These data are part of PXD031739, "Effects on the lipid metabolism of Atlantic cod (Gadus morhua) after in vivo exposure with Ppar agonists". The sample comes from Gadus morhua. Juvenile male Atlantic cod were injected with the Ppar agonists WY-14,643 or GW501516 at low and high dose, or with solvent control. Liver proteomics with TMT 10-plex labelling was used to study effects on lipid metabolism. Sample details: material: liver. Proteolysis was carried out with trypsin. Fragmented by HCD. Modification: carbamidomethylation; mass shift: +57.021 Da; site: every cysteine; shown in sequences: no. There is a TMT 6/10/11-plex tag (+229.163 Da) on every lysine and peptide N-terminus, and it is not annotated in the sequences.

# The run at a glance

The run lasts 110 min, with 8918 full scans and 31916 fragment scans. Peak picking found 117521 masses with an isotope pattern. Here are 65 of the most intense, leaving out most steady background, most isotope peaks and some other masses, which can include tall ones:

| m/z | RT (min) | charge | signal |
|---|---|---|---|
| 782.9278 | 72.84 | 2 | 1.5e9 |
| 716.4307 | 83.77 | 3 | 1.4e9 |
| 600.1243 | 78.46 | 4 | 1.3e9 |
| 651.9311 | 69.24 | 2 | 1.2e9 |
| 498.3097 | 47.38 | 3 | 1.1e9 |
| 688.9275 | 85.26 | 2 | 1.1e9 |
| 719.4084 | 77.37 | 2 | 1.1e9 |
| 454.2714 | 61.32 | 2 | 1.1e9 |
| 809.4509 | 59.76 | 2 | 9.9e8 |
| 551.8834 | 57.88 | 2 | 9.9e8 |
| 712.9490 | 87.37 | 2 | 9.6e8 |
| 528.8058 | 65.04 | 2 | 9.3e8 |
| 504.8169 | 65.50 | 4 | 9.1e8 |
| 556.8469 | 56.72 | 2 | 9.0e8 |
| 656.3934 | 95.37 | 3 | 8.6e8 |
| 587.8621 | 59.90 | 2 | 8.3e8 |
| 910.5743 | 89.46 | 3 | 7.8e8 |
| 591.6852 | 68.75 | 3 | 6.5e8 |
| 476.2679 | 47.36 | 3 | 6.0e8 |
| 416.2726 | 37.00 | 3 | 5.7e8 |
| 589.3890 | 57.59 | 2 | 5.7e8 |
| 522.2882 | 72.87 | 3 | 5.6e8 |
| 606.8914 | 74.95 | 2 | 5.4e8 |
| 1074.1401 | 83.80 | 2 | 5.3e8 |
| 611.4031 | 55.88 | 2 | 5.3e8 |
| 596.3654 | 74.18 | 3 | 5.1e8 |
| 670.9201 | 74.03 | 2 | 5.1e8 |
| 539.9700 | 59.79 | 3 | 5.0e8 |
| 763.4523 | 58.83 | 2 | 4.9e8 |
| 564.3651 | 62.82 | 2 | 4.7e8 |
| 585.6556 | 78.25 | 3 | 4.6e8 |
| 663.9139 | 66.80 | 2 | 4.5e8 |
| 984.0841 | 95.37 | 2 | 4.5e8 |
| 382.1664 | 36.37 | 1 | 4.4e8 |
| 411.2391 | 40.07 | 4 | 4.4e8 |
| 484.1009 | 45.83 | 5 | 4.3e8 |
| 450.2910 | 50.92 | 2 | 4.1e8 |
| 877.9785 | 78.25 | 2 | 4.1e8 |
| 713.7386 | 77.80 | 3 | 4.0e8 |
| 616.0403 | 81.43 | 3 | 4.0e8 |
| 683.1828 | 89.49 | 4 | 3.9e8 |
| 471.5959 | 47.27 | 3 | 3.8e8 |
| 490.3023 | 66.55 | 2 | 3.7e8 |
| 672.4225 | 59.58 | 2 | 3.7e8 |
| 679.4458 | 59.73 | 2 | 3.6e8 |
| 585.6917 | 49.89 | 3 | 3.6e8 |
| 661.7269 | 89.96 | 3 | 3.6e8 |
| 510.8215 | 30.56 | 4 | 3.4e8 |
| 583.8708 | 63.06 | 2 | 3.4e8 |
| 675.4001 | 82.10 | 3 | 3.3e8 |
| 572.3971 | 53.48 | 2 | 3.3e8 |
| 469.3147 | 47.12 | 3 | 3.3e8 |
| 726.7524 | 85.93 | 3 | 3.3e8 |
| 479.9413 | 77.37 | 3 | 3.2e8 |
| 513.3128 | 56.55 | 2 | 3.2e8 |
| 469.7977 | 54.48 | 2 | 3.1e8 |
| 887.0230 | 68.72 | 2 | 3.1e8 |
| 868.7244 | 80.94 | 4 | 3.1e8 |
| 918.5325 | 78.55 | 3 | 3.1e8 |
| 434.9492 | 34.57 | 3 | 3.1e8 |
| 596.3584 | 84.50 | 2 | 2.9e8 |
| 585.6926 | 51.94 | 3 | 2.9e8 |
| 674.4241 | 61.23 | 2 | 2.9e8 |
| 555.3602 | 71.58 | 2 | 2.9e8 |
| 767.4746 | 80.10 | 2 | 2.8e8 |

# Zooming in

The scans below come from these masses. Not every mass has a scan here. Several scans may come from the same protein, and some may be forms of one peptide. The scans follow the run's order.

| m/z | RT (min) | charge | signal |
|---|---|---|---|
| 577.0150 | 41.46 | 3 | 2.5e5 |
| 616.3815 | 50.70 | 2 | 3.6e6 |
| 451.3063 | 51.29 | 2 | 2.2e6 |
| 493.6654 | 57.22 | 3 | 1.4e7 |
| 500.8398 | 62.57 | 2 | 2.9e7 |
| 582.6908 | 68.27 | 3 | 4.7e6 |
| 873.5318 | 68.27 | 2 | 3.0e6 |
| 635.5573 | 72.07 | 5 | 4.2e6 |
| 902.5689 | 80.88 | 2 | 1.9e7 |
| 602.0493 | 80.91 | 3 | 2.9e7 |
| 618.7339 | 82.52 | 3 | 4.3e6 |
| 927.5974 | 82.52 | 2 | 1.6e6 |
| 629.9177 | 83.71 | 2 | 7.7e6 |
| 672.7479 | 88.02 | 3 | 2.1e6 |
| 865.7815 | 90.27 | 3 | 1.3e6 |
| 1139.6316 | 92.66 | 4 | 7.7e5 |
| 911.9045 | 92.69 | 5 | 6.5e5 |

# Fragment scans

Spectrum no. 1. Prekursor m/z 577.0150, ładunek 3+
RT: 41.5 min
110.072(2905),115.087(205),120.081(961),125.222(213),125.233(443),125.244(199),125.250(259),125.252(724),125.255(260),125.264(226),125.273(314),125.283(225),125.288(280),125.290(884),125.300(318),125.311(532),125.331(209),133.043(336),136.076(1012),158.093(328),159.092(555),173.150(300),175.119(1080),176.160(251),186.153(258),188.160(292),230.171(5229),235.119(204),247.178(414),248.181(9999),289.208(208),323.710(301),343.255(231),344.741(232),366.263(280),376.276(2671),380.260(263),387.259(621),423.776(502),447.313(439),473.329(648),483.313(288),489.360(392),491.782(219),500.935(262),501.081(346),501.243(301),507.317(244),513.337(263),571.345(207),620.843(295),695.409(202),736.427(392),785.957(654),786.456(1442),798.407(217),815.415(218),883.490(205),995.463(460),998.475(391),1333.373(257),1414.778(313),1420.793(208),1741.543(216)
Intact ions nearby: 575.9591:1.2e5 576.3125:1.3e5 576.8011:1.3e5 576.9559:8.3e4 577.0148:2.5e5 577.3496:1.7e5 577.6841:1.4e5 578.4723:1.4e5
Candidate: KTASFCSLK, probability 90%
Source protein: SUMO-activating enzyme subunit 1 (sae1, A0A8C4YXP1)
Fragment matches:
| m/z | ion |
|---|---|
| 120.081 | F immonium |
| 133.043 | C(cam) immonium |
| 230.171 | tag ion |
| 344.741 | b_2++ |
| 376.276 | y_1+ |
| 380.260 | b_3++ |
| 423.776 | b_4++ |
| 489.360 | y_2+ |
| 620.843 | b_7++ |
| 736.427 | y_4+ |
| 883.490 | y_5+ |

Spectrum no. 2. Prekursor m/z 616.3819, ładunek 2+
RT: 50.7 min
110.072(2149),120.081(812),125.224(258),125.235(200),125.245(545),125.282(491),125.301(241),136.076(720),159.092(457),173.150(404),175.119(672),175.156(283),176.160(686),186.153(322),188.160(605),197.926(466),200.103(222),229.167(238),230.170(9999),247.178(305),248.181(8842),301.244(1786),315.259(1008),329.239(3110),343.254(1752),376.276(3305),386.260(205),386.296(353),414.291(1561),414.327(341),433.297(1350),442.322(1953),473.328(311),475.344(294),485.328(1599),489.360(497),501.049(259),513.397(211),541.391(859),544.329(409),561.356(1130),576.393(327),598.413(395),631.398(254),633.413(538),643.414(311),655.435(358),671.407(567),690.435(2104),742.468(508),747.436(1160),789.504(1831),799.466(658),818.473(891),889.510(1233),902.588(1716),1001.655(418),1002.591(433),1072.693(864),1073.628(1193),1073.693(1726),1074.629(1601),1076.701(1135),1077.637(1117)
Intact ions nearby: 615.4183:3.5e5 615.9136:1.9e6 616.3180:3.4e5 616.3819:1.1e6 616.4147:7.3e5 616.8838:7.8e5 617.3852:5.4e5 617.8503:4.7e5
Candidate: IAALEEK, probability 35%; else LAAIEEK, probability 35%
Source protein: Potassium calcium-activated channel subfamily N member 1 (A0A8C5AVW4), if the peptide is right
Fragment matches, assuming the first:
| m/z | ion |
|---|---|
| 230.170 | tag ion |
| 315.259 | a_1+ |
| 343.254 | b_1+ |
| 376.276 | y_1+ |
| 386.296 | a_2+ |
| 414.291 | b_2+ |
| 485.328 | b_3+ |
| 598.413 | b_4+ |

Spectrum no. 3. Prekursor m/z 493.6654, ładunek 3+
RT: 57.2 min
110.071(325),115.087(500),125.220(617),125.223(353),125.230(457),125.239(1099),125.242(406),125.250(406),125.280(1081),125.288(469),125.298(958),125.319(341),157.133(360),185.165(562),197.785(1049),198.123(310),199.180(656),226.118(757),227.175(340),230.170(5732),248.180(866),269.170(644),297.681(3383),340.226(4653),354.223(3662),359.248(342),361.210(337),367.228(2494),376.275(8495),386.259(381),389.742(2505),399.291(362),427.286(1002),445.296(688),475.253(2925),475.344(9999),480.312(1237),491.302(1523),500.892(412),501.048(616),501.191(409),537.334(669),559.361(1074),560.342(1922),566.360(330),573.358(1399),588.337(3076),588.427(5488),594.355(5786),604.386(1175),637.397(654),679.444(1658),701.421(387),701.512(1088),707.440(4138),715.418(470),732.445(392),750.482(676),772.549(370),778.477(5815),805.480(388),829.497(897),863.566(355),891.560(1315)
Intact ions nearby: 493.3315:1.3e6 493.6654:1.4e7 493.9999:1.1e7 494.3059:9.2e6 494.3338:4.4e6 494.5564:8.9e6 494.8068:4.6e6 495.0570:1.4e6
Candidate: HLGGLAIIVK, probability 99%
Source protein: Aconitase 2, mitochondrial (ACO2, A0A8C5BK90)
Fragment matches:
| m/z | ion |
|---|---|
| 110.071 | H immonium |
| 199.180 | int(II-CO) |
| 227.175 | int(II) |
| 230.170 | tag ion |
| 269.170 | b_3++ |
| 297.681 | b_4++ |
| 354.223 | b_5++ |
| 359.248 | y_1-NH3+ |
| 367.228 | b_1+ |
| 376.275 | y_1+ |
| 389.742 | b_6++ |
| 475.344 | y_2+ |
| 480.312 | b_2+ |
| 537.334 | b_3+ |
| 566.360 | a_4+ |
| 588.427 | y_3+ |
| 594.355 | b_4+ |
| 679.444 | a_5+ |
| 701.512 | y_4+ |
| 707.440 | b_5+ |
| 750.482 | a_6+ |
| 772.549 | y_5+ |
| 778.477 | b_6+ |
| 863.566 | a_7+ |
| 891.560 | b_7+ |
Likely also present: MGGLISKPQLDK/4 at m/z 494.31, with b_3+ 475.253, y_2+ 491.302, b_4+ 588.337, y_3+ 604.386, b_5+ 701.421, y_4+ 732.445, y_5+ 829.497

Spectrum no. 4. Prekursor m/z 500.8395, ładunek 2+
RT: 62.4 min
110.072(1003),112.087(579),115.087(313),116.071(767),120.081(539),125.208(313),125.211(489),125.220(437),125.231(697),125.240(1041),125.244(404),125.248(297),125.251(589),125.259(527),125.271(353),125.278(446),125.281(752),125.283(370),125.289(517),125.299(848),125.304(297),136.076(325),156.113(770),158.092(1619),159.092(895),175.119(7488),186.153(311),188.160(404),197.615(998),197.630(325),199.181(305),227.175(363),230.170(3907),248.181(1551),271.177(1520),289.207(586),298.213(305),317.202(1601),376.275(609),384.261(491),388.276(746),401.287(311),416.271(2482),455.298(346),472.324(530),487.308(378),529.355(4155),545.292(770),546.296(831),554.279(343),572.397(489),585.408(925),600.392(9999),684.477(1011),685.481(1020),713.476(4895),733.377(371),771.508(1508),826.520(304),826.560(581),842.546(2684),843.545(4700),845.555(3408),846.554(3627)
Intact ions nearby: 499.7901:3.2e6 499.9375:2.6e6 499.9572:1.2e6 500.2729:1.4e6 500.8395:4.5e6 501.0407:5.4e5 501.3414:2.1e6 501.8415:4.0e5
Candidate: SVIALLR, probability 99%
Source protein: Ribulose-phosphate 3-epimerase (A0A8C5CHM7)
Fragment matches:
| m/z | ion |
|---|---|
| 112.087 | R-NH3 immonium |
| 158.092 | y_1-NH3+ |
| 175.119 | y_1+ |
| 199.181 | int(LL-CO) |
| 227.175 | int(LL) |
| 230.170 | tag ion |
| 271.177 | y_2-NH3+ |
| 289.207 | a_1+ |
| 298.213 | int(IAL) |
| 317.202 | b_1+ |
| 384.261 | y_3-NH3+ |
| 388.276 | a_2+ |
| 401.287 | y_3+ |
| 416.271 | b_2+ |
| 455.298 | y_4-NH3+ |
| 472.324 | y_4+ |
| 529.355 | b_3+ |
| 572.397 | a_4+ |
| 585.408 | y_5+ |
| 600.392 | b_4+ |
| 684.477 | y_6+ |
| 685.481 | a_5+ |
| 713.476 | b_5+ |
| 826.560 | b_6+ |

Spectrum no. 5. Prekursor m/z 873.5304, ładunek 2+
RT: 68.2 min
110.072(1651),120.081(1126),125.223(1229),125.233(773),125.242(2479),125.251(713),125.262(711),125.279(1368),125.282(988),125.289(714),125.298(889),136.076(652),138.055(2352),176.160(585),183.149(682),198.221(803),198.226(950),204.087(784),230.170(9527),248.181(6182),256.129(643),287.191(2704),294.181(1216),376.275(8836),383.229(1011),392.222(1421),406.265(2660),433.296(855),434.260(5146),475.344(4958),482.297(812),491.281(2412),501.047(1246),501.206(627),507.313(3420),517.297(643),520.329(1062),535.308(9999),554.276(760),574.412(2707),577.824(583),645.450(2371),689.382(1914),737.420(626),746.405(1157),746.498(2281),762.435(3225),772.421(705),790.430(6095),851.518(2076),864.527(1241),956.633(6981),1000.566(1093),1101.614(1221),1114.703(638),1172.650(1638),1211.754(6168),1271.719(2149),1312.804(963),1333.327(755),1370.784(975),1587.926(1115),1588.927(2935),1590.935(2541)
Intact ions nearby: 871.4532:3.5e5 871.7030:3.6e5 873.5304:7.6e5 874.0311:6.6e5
Candidate: GFTPGTPLTAVVK, probability 99%
Source protein: Aconitase 2, mitochondrial (ACO2, A0A8C5BK90)
Fragment matches:
| m/z | ion |
|---|---|
| 120.081 | F immonium |
| 230.170 | tag ion |
| 256.129 | int(TPG) |
| 287.191 | b_1+ |
| 376.275 | y_1+ |
| 383.229 | int(PLTA) |
| 406.265 | a_2+ |
| 434.260 | b_2+ |
| 475.344 | y_2+ |
| 482.297 | int(PLTAV) |
| 507.313 | a_3+ |
| 517.297 | b_3-H2O+ |
| 535.308 | b_3+ |
| 574.412 | y_3+ |
| 645.450 | y_4+ |
| 689.382 | b_5+ |
| 746.498 | y_5+ |
| 762.435 | a_6+ |
| 772.421 | b_6-H2O+ |
| 790.430 | b_6+ |
| 864.527 | p-H2O++ |
| 956.633 | y_7+ |
| 1000.566 | b_8+ |
| 1101.614 | b_9+ |
| 1114.703 | y_9+ |
| 1172.650 | b_10+ |
| 1211.754 | y_10+ |
| 1271.719 | b_11+ |
| 1312.804 | y_11+ |
| 1370.784 | b_12+ |

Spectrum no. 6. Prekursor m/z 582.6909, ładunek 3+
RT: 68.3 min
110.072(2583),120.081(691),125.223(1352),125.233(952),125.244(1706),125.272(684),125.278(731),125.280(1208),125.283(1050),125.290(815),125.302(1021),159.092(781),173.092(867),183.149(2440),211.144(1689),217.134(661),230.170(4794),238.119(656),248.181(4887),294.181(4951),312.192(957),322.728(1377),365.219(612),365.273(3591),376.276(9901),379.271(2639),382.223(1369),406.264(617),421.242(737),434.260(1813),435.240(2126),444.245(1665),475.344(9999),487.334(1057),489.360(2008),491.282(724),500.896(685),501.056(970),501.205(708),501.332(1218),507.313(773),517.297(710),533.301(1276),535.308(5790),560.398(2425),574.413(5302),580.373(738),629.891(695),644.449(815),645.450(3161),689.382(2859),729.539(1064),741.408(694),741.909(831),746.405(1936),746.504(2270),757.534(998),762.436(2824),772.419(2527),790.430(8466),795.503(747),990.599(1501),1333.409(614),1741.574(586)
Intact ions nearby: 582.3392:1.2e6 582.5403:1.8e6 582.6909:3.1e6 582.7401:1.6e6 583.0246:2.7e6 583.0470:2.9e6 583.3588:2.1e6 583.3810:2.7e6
Same neutral mass as scan 5, at another charge and at about the same time. Shared peaks include scan 5's b_3+, b_5+, b_6+, y_1+, y_2+, y_3+, y_4+ and y_5+.
Candidate: GFTPGTPLTAVVK, probability 99%
Source protein: Aconitase 2, mitochondrial (ACO2, A0A8C5BK90)
Fragment matches:
| m/z | ion |
|---|---|
| 120.081 | F immonium |
| 173.092 | int(TA) |
| 183.149 | int(PL-CO) |
| 211.144 | int(PL) |
| 230.170 | tag ion |
| 294.181 | int(TPL-H2O) |
| 312.192 | int(TPL) |
| 376.276 | y_1+ |
| 406.264 | a_2+ |
| 434.260 | b_2+ |
| 475.344 | y_2+ |
| 507.313 | a_3+ |
| 517.297 | b_3-H2O+ |
| 535.308 | b_3+ |
| 574.413 | y_3+ |
| 645.450 | y_4+ |
| 689.382 | b_5+ |
| 746.504 | y_5+ |
| 762.436 | a_6+ |
| 772.419 | b_6-H2O+ |
| 790.430 | b_6+ |

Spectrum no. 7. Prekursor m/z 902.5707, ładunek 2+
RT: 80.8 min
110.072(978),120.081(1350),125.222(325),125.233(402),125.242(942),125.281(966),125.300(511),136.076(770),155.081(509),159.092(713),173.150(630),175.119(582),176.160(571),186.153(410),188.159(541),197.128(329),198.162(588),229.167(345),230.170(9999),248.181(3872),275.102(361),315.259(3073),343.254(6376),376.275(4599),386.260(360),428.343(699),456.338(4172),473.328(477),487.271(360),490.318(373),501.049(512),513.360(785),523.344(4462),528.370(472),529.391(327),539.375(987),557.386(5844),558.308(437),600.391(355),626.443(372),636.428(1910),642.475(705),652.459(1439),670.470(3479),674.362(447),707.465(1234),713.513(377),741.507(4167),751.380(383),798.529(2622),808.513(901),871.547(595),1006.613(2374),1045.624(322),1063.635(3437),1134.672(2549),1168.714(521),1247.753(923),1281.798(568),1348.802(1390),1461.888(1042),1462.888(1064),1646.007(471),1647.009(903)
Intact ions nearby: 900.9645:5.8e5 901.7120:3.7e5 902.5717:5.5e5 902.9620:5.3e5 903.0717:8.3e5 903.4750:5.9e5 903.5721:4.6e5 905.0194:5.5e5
Candidate: IITLAGPTTAIFK, probability 99%
Source protein: Poly(rC) binding protein 2 (PCBP2, A0A8C5CPJ7)
Fragment matches:
| m/z | ion |
|---|---|
| 120.081 | F immonium |
| 155.081 | int(GP) |
| 230.170 | tag ion |
| 315.259 | a_1+ |
| 343.254 | b_1+ |
| 376.275 | y_1+ |
| 428.343 | a_2+ |
| 456.338 | b_2+ |
| 523.344 | y_2+ |
| 529.391 | a_3+ |
| 539.375 | b_3-H2O+ |
| 557.386 | b_3+ |
| 636.428 | y_3+ |
| 642.475 | a_4+ |
| 652.459 | b_4-H2O+ |
| 670.470 | b_4+ |
| 707.465 | y_4+ |
| 713.513 | a_5+ |
| 741.507 | b_5+ |
| 798.529 | b_6+ |
| 808.513 | y_5+ |
| 1006.613 | y_7+ |
| 1045.624 | y_8-H2O+ |
| 1063.635 | y_8+ |
| 1134.672 | y_9+ |
| 1168.714 | b_10+ |
| 1247.753 | y_10+ |
| 1281.798 | b_11+ |
| 1348.802 | y_11+ |
| 1461.888 | y_12+ |
| 1462.888 | y_12+ M+1 |

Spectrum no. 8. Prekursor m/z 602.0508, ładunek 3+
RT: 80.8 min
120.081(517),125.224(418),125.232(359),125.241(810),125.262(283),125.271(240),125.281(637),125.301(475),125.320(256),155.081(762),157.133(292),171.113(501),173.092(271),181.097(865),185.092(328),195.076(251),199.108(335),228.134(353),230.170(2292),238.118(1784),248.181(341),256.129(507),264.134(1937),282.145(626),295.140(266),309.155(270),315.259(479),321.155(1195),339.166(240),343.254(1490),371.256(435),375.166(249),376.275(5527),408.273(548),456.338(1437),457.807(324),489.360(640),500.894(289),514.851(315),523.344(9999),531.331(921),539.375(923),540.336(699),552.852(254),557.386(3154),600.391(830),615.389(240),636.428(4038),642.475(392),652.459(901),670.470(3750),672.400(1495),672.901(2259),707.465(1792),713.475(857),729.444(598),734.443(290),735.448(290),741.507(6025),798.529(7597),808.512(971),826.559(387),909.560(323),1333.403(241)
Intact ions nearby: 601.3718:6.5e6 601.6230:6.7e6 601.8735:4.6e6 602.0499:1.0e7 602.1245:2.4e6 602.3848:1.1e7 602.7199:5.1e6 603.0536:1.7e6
Same neutral mass as scan 7, at another charge and at about the same time. The peaks in common include scan 7's b_4+, b_5+, b_6+, y_1+, y_2+, y_3+, y_4+ and y_5+.
Candidate: IITLAGPTTAIFK, probability 99%
Source protein: Poly(rC) binding protein 2 (PCBP2, A0A8C5CPJ7)
Fragment matches:
| m/z | ion |
|---|---|
| 120.081 | F immonium |
| 155.081 | int(GP) |
| 171.113 | int(PT-CO) |
| 173.092 | int(TA) |
| 181.097 | int(PT-H2O) |
| 199.108 | int(PT) |
| 230.170 | tag ion |
| 238.118 | int(GPT-H2O) |
| 256.129 | int(GPT) |
| 315.259 | a_1+ |
| 343.254 | b_1+ |
| 376.275 | y_1+ |
| 456.338 | b_2+ |
| 523.344 | y_2+ |
| 539.375 | b_3-H2O+ |
| 557.386 | b_3+ |
| 636.428 | y_3+ |
| 642.475 | a_4+ |
| 652.459 | b_4-H2O+ |
| 670.470 | b_4+ |
| 707.465 | y_4+ |
| 741.507 | b_5+ |
| 798.529 | b_6+ |
| 808.512 | y_5+ |
| 909.560 | y_6+ |

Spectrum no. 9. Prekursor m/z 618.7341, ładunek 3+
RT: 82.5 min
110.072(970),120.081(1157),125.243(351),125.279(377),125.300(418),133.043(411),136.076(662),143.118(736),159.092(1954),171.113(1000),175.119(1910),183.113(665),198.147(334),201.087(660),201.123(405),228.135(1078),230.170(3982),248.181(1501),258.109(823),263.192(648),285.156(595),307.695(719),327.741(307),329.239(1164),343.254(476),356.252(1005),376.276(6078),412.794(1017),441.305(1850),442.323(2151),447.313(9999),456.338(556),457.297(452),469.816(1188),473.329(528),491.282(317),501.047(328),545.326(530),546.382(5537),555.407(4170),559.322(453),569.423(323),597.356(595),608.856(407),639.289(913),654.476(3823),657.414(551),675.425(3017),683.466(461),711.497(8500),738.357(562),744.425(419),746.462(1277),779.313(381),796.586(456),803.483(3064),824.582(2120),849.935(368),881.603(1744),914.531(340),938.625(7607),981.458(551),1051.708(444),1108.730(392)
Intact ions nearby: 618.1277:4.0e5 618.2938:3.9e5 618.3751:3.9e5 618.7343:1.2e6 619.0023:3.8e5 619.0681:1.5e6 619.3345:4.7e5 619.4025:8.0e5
Candidate: VLLVGLGGLGAEVAK, probability 99%
Source protein: SUMO-activating enzyme subunit 1 (sae1, A0A8C4YXP1)
Fragment matches:
| m/z | ion |
|---|---|
| 143.118 | int(GL-CO) |
| 171.113 | int(GL) |
| 201.087 | int(AE) |
| 228.135 | int(GLG) |
| 230.170 | tag ion |
| 258.109 | int(GAE) |
| 285.156 | int(GLGG) |
| 329.239 | b_1+ |
| 376.276 | y_1+ |
| 442.323 | b_2+ |
| 447.313 | y_2+ |
| 546.382 | y_3+ |
| 555.407 | b_3+ |
| 654.476 | b_4+ |
| 657.414 | y_4-H2O+ |
| 675.425 | y_4+ |
| 711.497 | b_5+ |
| 746.462 | y_5+ |
| 796.586 | a_6+ |
| 803.483 | y_6+ |
| 824.582 | b_6+ |
| 881.603 | b_7+ |
| 938.625 | b_8+ |
| 1051.708 | b_9+ |
| 1108.730 | b_10+ |

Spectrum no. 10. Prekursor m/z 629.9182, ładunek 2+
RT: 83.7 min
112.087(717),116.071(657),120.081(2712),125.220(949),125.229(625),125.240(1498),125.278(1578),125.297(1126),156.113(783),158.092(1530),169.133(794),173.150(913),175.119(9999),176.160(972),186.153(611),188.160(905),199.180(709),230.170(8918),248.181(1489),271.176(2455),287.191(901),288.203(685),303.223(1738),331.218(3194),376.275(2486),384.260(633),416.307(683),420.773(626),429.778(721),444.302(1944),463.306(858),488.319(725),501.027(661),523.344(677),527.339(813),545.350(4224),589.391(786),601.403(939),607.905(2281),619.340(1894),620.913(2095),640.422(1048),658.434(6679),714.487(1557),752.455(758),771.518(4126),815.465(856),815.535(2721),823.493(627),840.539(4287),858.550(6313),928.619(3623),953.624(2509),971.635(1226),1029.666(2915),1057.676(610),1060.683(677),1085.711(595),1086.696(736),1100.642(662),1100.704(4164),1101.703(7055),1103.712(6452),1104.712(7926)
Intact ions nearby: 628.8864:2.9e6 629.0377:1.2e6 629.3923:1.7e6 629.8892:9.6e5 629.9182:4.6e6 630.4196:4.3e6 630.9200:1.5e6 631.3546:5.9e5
Candidate: TLTLLSLLR, probability 99%
Source protein: U2A'/phosphoprotein 32 family A C-terminal domain-containing protein (snrpa1, A0A8C5CAN4)
Fragment matches:
| m/z | ion |
|---|---|
| 112.087 | R-NH3 immonium |
| 158.092 | y_1-NH3+ |
| 175.119 | y_1+ |
| 230.170 | tag ion |
| 271.176 | y_2-NH3+ |
| 288.203 | y_2+ |
| 303.223 | a_1+ |
| 331.218 | b_1+ |
| 384.260 | y_3-NH3+ |
| 416.307 | a_2+ |
| 444.302 | b_2+ |
| 488.319 | y_4+ |
| 527.339 | b_3-H2O+ |
| 545.350 | b_3+ |
| 601.403 | y_5+ |
| 620.913 | p-H2O++ |
| 640.422 | b_4-H2O+ |
| 658.434 | b_4+ |
| 714.487 | y_6+ |
| 771.518 | b_5+ |
| 815.535 | y_7+ |
| 840.539 | b_6-H2O+ |
| 858.550 | b_6+ |
| 928.619 | y_8+ |
| 953.624 | b_7-H2O+ |
| 971.635 | b_7+ |

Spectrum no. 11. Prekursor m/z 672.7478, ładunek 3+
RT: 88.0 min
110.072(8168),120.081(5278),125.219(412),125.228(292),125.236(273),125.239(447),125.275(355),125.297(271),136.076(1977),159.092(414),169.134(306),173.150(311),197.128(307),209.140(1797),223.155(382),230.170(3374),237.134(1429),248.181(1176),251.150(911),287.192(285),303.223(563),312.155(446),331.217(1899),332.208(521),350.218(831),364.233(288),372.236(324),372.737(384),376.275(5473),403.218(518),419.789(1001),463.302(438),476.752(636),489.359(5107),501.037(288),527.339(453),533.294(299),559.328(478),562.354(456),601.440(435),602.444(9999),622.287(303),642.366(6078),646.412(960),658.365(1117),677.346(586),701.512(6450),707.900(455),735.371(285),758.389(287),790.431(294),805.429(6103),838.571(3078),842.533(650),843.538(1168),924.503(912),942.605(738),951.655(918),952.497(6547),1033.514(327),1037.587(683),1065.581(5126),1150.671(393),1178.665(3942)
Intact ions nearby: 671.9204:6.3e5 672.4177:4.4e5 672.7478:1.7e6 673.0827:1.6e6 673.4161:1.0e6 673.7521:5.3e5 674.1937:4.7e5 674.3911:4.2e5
Candidate: TPVDYFLLHVLLK, probability 99%
Source protein: SUMO-activating enzyme subunit 1 (sae1, A0A8C4YXP1)
Fragment matches:
| m/z | ion |
|---|---|
| 110.072 | H immonium |
| 120.081 | F immonium |
| 136.076 | Y immonium |
| 169.134 | int(PV-CO) |
| 197.128 | int(PV) |
| 209.140 | int(HV-CO) |
| 223.155 | int(LH-CO) |
| 230.170 | tag ion |
| 237.134 | int(HV) |
| 251.150 | int(LH) |
| 303.223 | a_1+ |
| 312.155 | int(PVD) |
| 331.217 | b_1+ |
| 350.218 | int(LHV) |
| 364.233 | int(LLH) |
| 376.275 | y_1+ |
| 419.789 | y_5++ |
| 463.302 | int(LLHV) |
| 489.359 | y_2+ |
| 527.339 | b_3+ |
| 602.444 | y_3+ |
| 622.287 | int(PVDYF) |
| 642.366 | b_4+ |
| 658.365 | b_9++ |
| 701.512 | y_4+ |
| 707.900 | b_10++ |
| 735.371 | int(PVDYFL) |
| 805.429 | b_5+ |
| 838.571 | y_5+ |
| 924.503 | a_6+ |
| 951.655 | y_6+ |
| 952.497 | b_6+ |
| 1037.587 | a_7+ |
| 1065.581 | b_7+ |
| 1150.671 | a_8+ |
| 1178.665 | b_8+ |

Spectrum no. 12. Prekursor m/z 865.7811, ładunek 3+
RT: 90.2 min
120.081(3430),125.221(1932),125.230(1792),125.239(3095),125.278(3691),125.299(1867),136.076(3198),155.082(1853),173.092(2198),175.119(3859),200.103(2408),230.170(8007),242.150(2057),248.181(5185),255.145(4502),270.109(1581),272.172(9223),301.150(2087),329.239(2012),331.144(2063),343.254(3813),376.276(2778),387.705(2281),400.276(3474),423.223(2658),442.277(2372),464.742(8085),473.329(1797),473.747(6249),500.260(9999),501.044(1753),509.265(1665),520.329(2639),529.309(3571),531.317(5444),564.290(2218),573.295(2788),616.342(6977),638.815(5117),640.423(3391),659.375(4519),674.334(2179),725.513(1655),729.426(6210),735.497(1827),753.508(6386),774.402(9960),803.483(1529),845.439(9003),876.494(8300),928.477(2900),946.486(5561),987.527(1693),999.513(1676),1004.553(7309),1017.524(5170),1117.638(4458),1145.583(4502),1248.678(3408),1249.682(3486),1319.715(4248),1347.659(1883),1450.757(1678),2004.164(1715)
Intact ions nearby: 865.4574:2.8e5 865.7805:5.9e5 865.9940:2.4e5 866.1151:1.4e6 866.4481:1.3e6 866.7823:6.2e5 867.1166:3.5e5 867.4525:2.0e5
Candidate: VAMQDATAQMAMLQFISSGLPR, probability 99%
Source protein: Aconitase 2, mitochondrial (ACO2, A0A8C5BK90)
Fragment matches:
| m/z | ion |
|---|---|
| 120.081 | F immonium |
| 155.082 | int(AT-H2O) |
| 173.092 | int(AT) |
| 175.119 | y_1+ |
| 200.103 | int(AQ) |
| 230.170 | tag ion |
| 242.150 | int(LQ) |
| 255.145 | y_2-NH3+ |
| 272.172 | y_2+ |
| 301.150 | int(TAQ) |
| 329.239 | b_1+ |
| 331.144 | int(AMQ) |
| 400.276 | b_2+ |
| 442.277 | y_4+ |
| 529.309 | y_5+ |
| 531.317 | b_3+ |
| 616.342 | y_6+ |
| 659.375 | b_4+ |
| 729.426 | y_7+ |
| 774.402 | b_5+ |
| 845.439 | b_6+ |
| 876.494 | y_8+ |
| 928.477 | b_7-H2O+ |
| 946.486 | b_7+ |
| 987.527 | y_9-NH3+ |
| 999.513 | b_8-H2O+ |
| 1004.553 | y_9+ |
| 1017.524 | b_8+ |
| 1117.638 | y_10+ |
| 1145.583 | b_9+ |
| 1248.678 | y_11+ |
| 1249.682 | y_11+ M+1 |
| 1319.715 | y_12+ |
| 1347.659 | b_11+ |
| 1450.757 | y_13+ |

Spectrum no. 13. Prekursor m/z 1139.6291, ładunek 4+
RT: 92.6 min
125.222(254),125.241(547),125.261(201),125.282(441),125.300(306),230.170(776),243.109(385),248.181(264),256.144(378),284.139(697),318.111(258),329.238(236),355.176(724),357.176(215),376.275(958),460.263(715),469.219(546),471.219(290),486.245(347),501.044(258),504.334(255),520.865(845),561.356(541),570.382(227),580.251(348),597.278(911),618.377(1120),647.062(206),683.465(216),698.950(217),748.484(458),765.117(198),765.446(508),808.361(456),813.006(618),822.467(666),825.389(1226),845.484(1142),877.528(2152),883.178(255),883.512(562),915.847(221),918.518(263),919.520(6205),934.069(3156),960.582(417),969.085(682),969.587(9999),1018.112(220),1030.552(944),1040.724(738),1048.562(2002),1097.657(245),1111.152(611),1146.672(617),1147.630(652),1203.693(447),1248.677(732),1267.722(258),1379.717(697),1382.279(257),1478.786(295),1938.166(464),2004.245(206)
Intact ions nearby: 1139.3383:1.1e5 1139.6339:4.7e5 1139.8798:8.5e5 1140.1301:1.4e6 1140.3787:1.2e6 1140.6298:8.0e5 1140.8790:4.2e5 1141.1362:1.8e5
Candidate: VGLAIKPGTTVEELAPWANQIDMALVMTVEPGFGGQK, probability 99%
Source protein: Ribulose-phosphate 3-epimerase (A0A8C5CHM7)
Fragment matches:
| m/z | ion |
|---|---|
| 230.170 | tag ion |
| 243.109 | int(NQ) |
| 256.144 | int(PW-CO) |
| 284.139 | int(PW) |
| 318.111 | int(DMA) |
| 329.238 | b_1+ |
| 355.176 | int(APW) |
| 357.176 | int(QID) |
| 376.275 | y_1+ |
| 460.263 | y_7++ |
| 469.219 | int(PWAN) |
| 471.219 | int(NQID) |
| 504.334 | y_2+ |
| 520.865 | b_6++ |
| 561.356 | y_3+ |
| 570.382 | b_4+ |
| 597.278 | int(PWANQ) |
| 618.377 | y_4+ |
| 683.465 | b_5+ |
| 698.950 | b_10++ |
| 748.484 | b_11++ |
| 765.446 | y_5+ |
| 813.006 | b_12++ |
| 822.467 | y_6+ |
| 877.528 | b_13++ |
| 919.520 | y_7+ |
| 934.069 | b_14++ |
| 960.582 | b_15-H2O++ |
| 969.587 | b_15++ |
| 1018.112 | b_16++ |
| 1030.552 | y_8-H2O+ |
| 1040.724 | b_6+ |
| 1048.562 | y_8+ |
| 1111.152 | b_17++ |
| 1146.672 | b_18++ |
| 1147.630 | y_9+ |
| 1203.693 | b_19++ |
| 1248.677 | y_10+ |
| 1267.722 | b_20++ |
| 1379.717 | y_11+ |
| 1478.786 | y_12+ |
| 1938.166 | b_15+ |

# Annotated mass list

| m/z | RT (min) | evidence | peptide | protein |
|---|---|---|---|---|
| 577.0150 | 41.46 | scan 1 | KTASFCSLK | sae1 |
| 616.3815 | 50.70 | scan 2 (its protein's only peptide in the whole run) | IAALEEK (only a guess) | Potassium calcium-activated channel subfamily N member 1 (A0A8C5AVW4), if the peptide is right (rests on one peptide) |
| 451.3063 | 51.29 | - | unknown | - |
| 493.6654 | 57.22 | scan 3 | HLGGLAIIVK | ACO2 |
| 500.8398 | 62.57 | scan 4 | SVIALLR | Ribulose-phosphate 3-epimerase (A0A8C5CHM7) |
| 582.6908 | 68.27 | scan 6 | GFTPGTPLTAVVK | ACO2 |
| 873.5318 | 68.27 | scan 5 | GFTPGTPLTAVVK | ACO2 |
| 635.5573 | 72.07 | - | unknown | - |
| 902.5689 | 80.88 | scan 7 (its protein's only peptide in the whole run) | IITLAGPTTAIFK | PCBP2 (rests on one peptide) |
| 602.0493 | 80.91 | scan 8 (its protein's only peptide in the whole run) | IITLAGPTTAIFK | PCBP2 (rests on one peptide) |
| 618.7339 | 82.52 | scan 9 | VLLVGLGGLGAEVAK | sae1 |
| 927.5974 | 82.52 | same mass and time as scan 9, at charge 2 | VLLVGLGGLGAEVAK | sae1 |
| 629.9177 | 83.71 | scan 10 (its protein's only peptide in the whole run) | TLTLLSLLR | snrpa1 (rests on one peptide) |
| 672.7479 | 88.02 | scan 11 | TPVDYFLLHVLLK | sae1 |
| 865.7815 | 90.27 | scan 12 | VAMQDATAQMAMLQFISSGLPR | ACO2 |
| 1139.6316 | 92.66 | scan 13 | VGLAIKPGTTVEELAPWANQIDMALVMTVEPGFGGQK | Ribulose-phosphate 3-epimerase (A0A8C5CHM7) |
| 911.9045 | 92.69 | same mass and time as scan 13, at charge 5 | VGLAIKPGTTVEELAPWANQIDMALVMTVEPGFGGQK | Ribulose-phosphate 3-epimerase (A0A8C5CHM7) |

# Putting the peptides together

- Scans 1, 9 and 11: 3 peptides of SUMO-activating enzyme subunit 1 (sae1, A0A8C4YXP1). These scans cover residues 40-54, 211-219 and 238-250 of its 348 residues.
- Scans 3, 5, 6 and 12: 3 peptides of Aconitase 2, mitochondrial (ACO2, A0A8C5BK90). These scans cover residues 122-143, 753-762 and 804-816 of its 852 residues.
- Scans 4 and 13: 2 peptides of Ribulose-phosphate 3-epimerase (A0A8C5CHM7). These scans cover residues 102-138 and 195-201 of its 215 residues.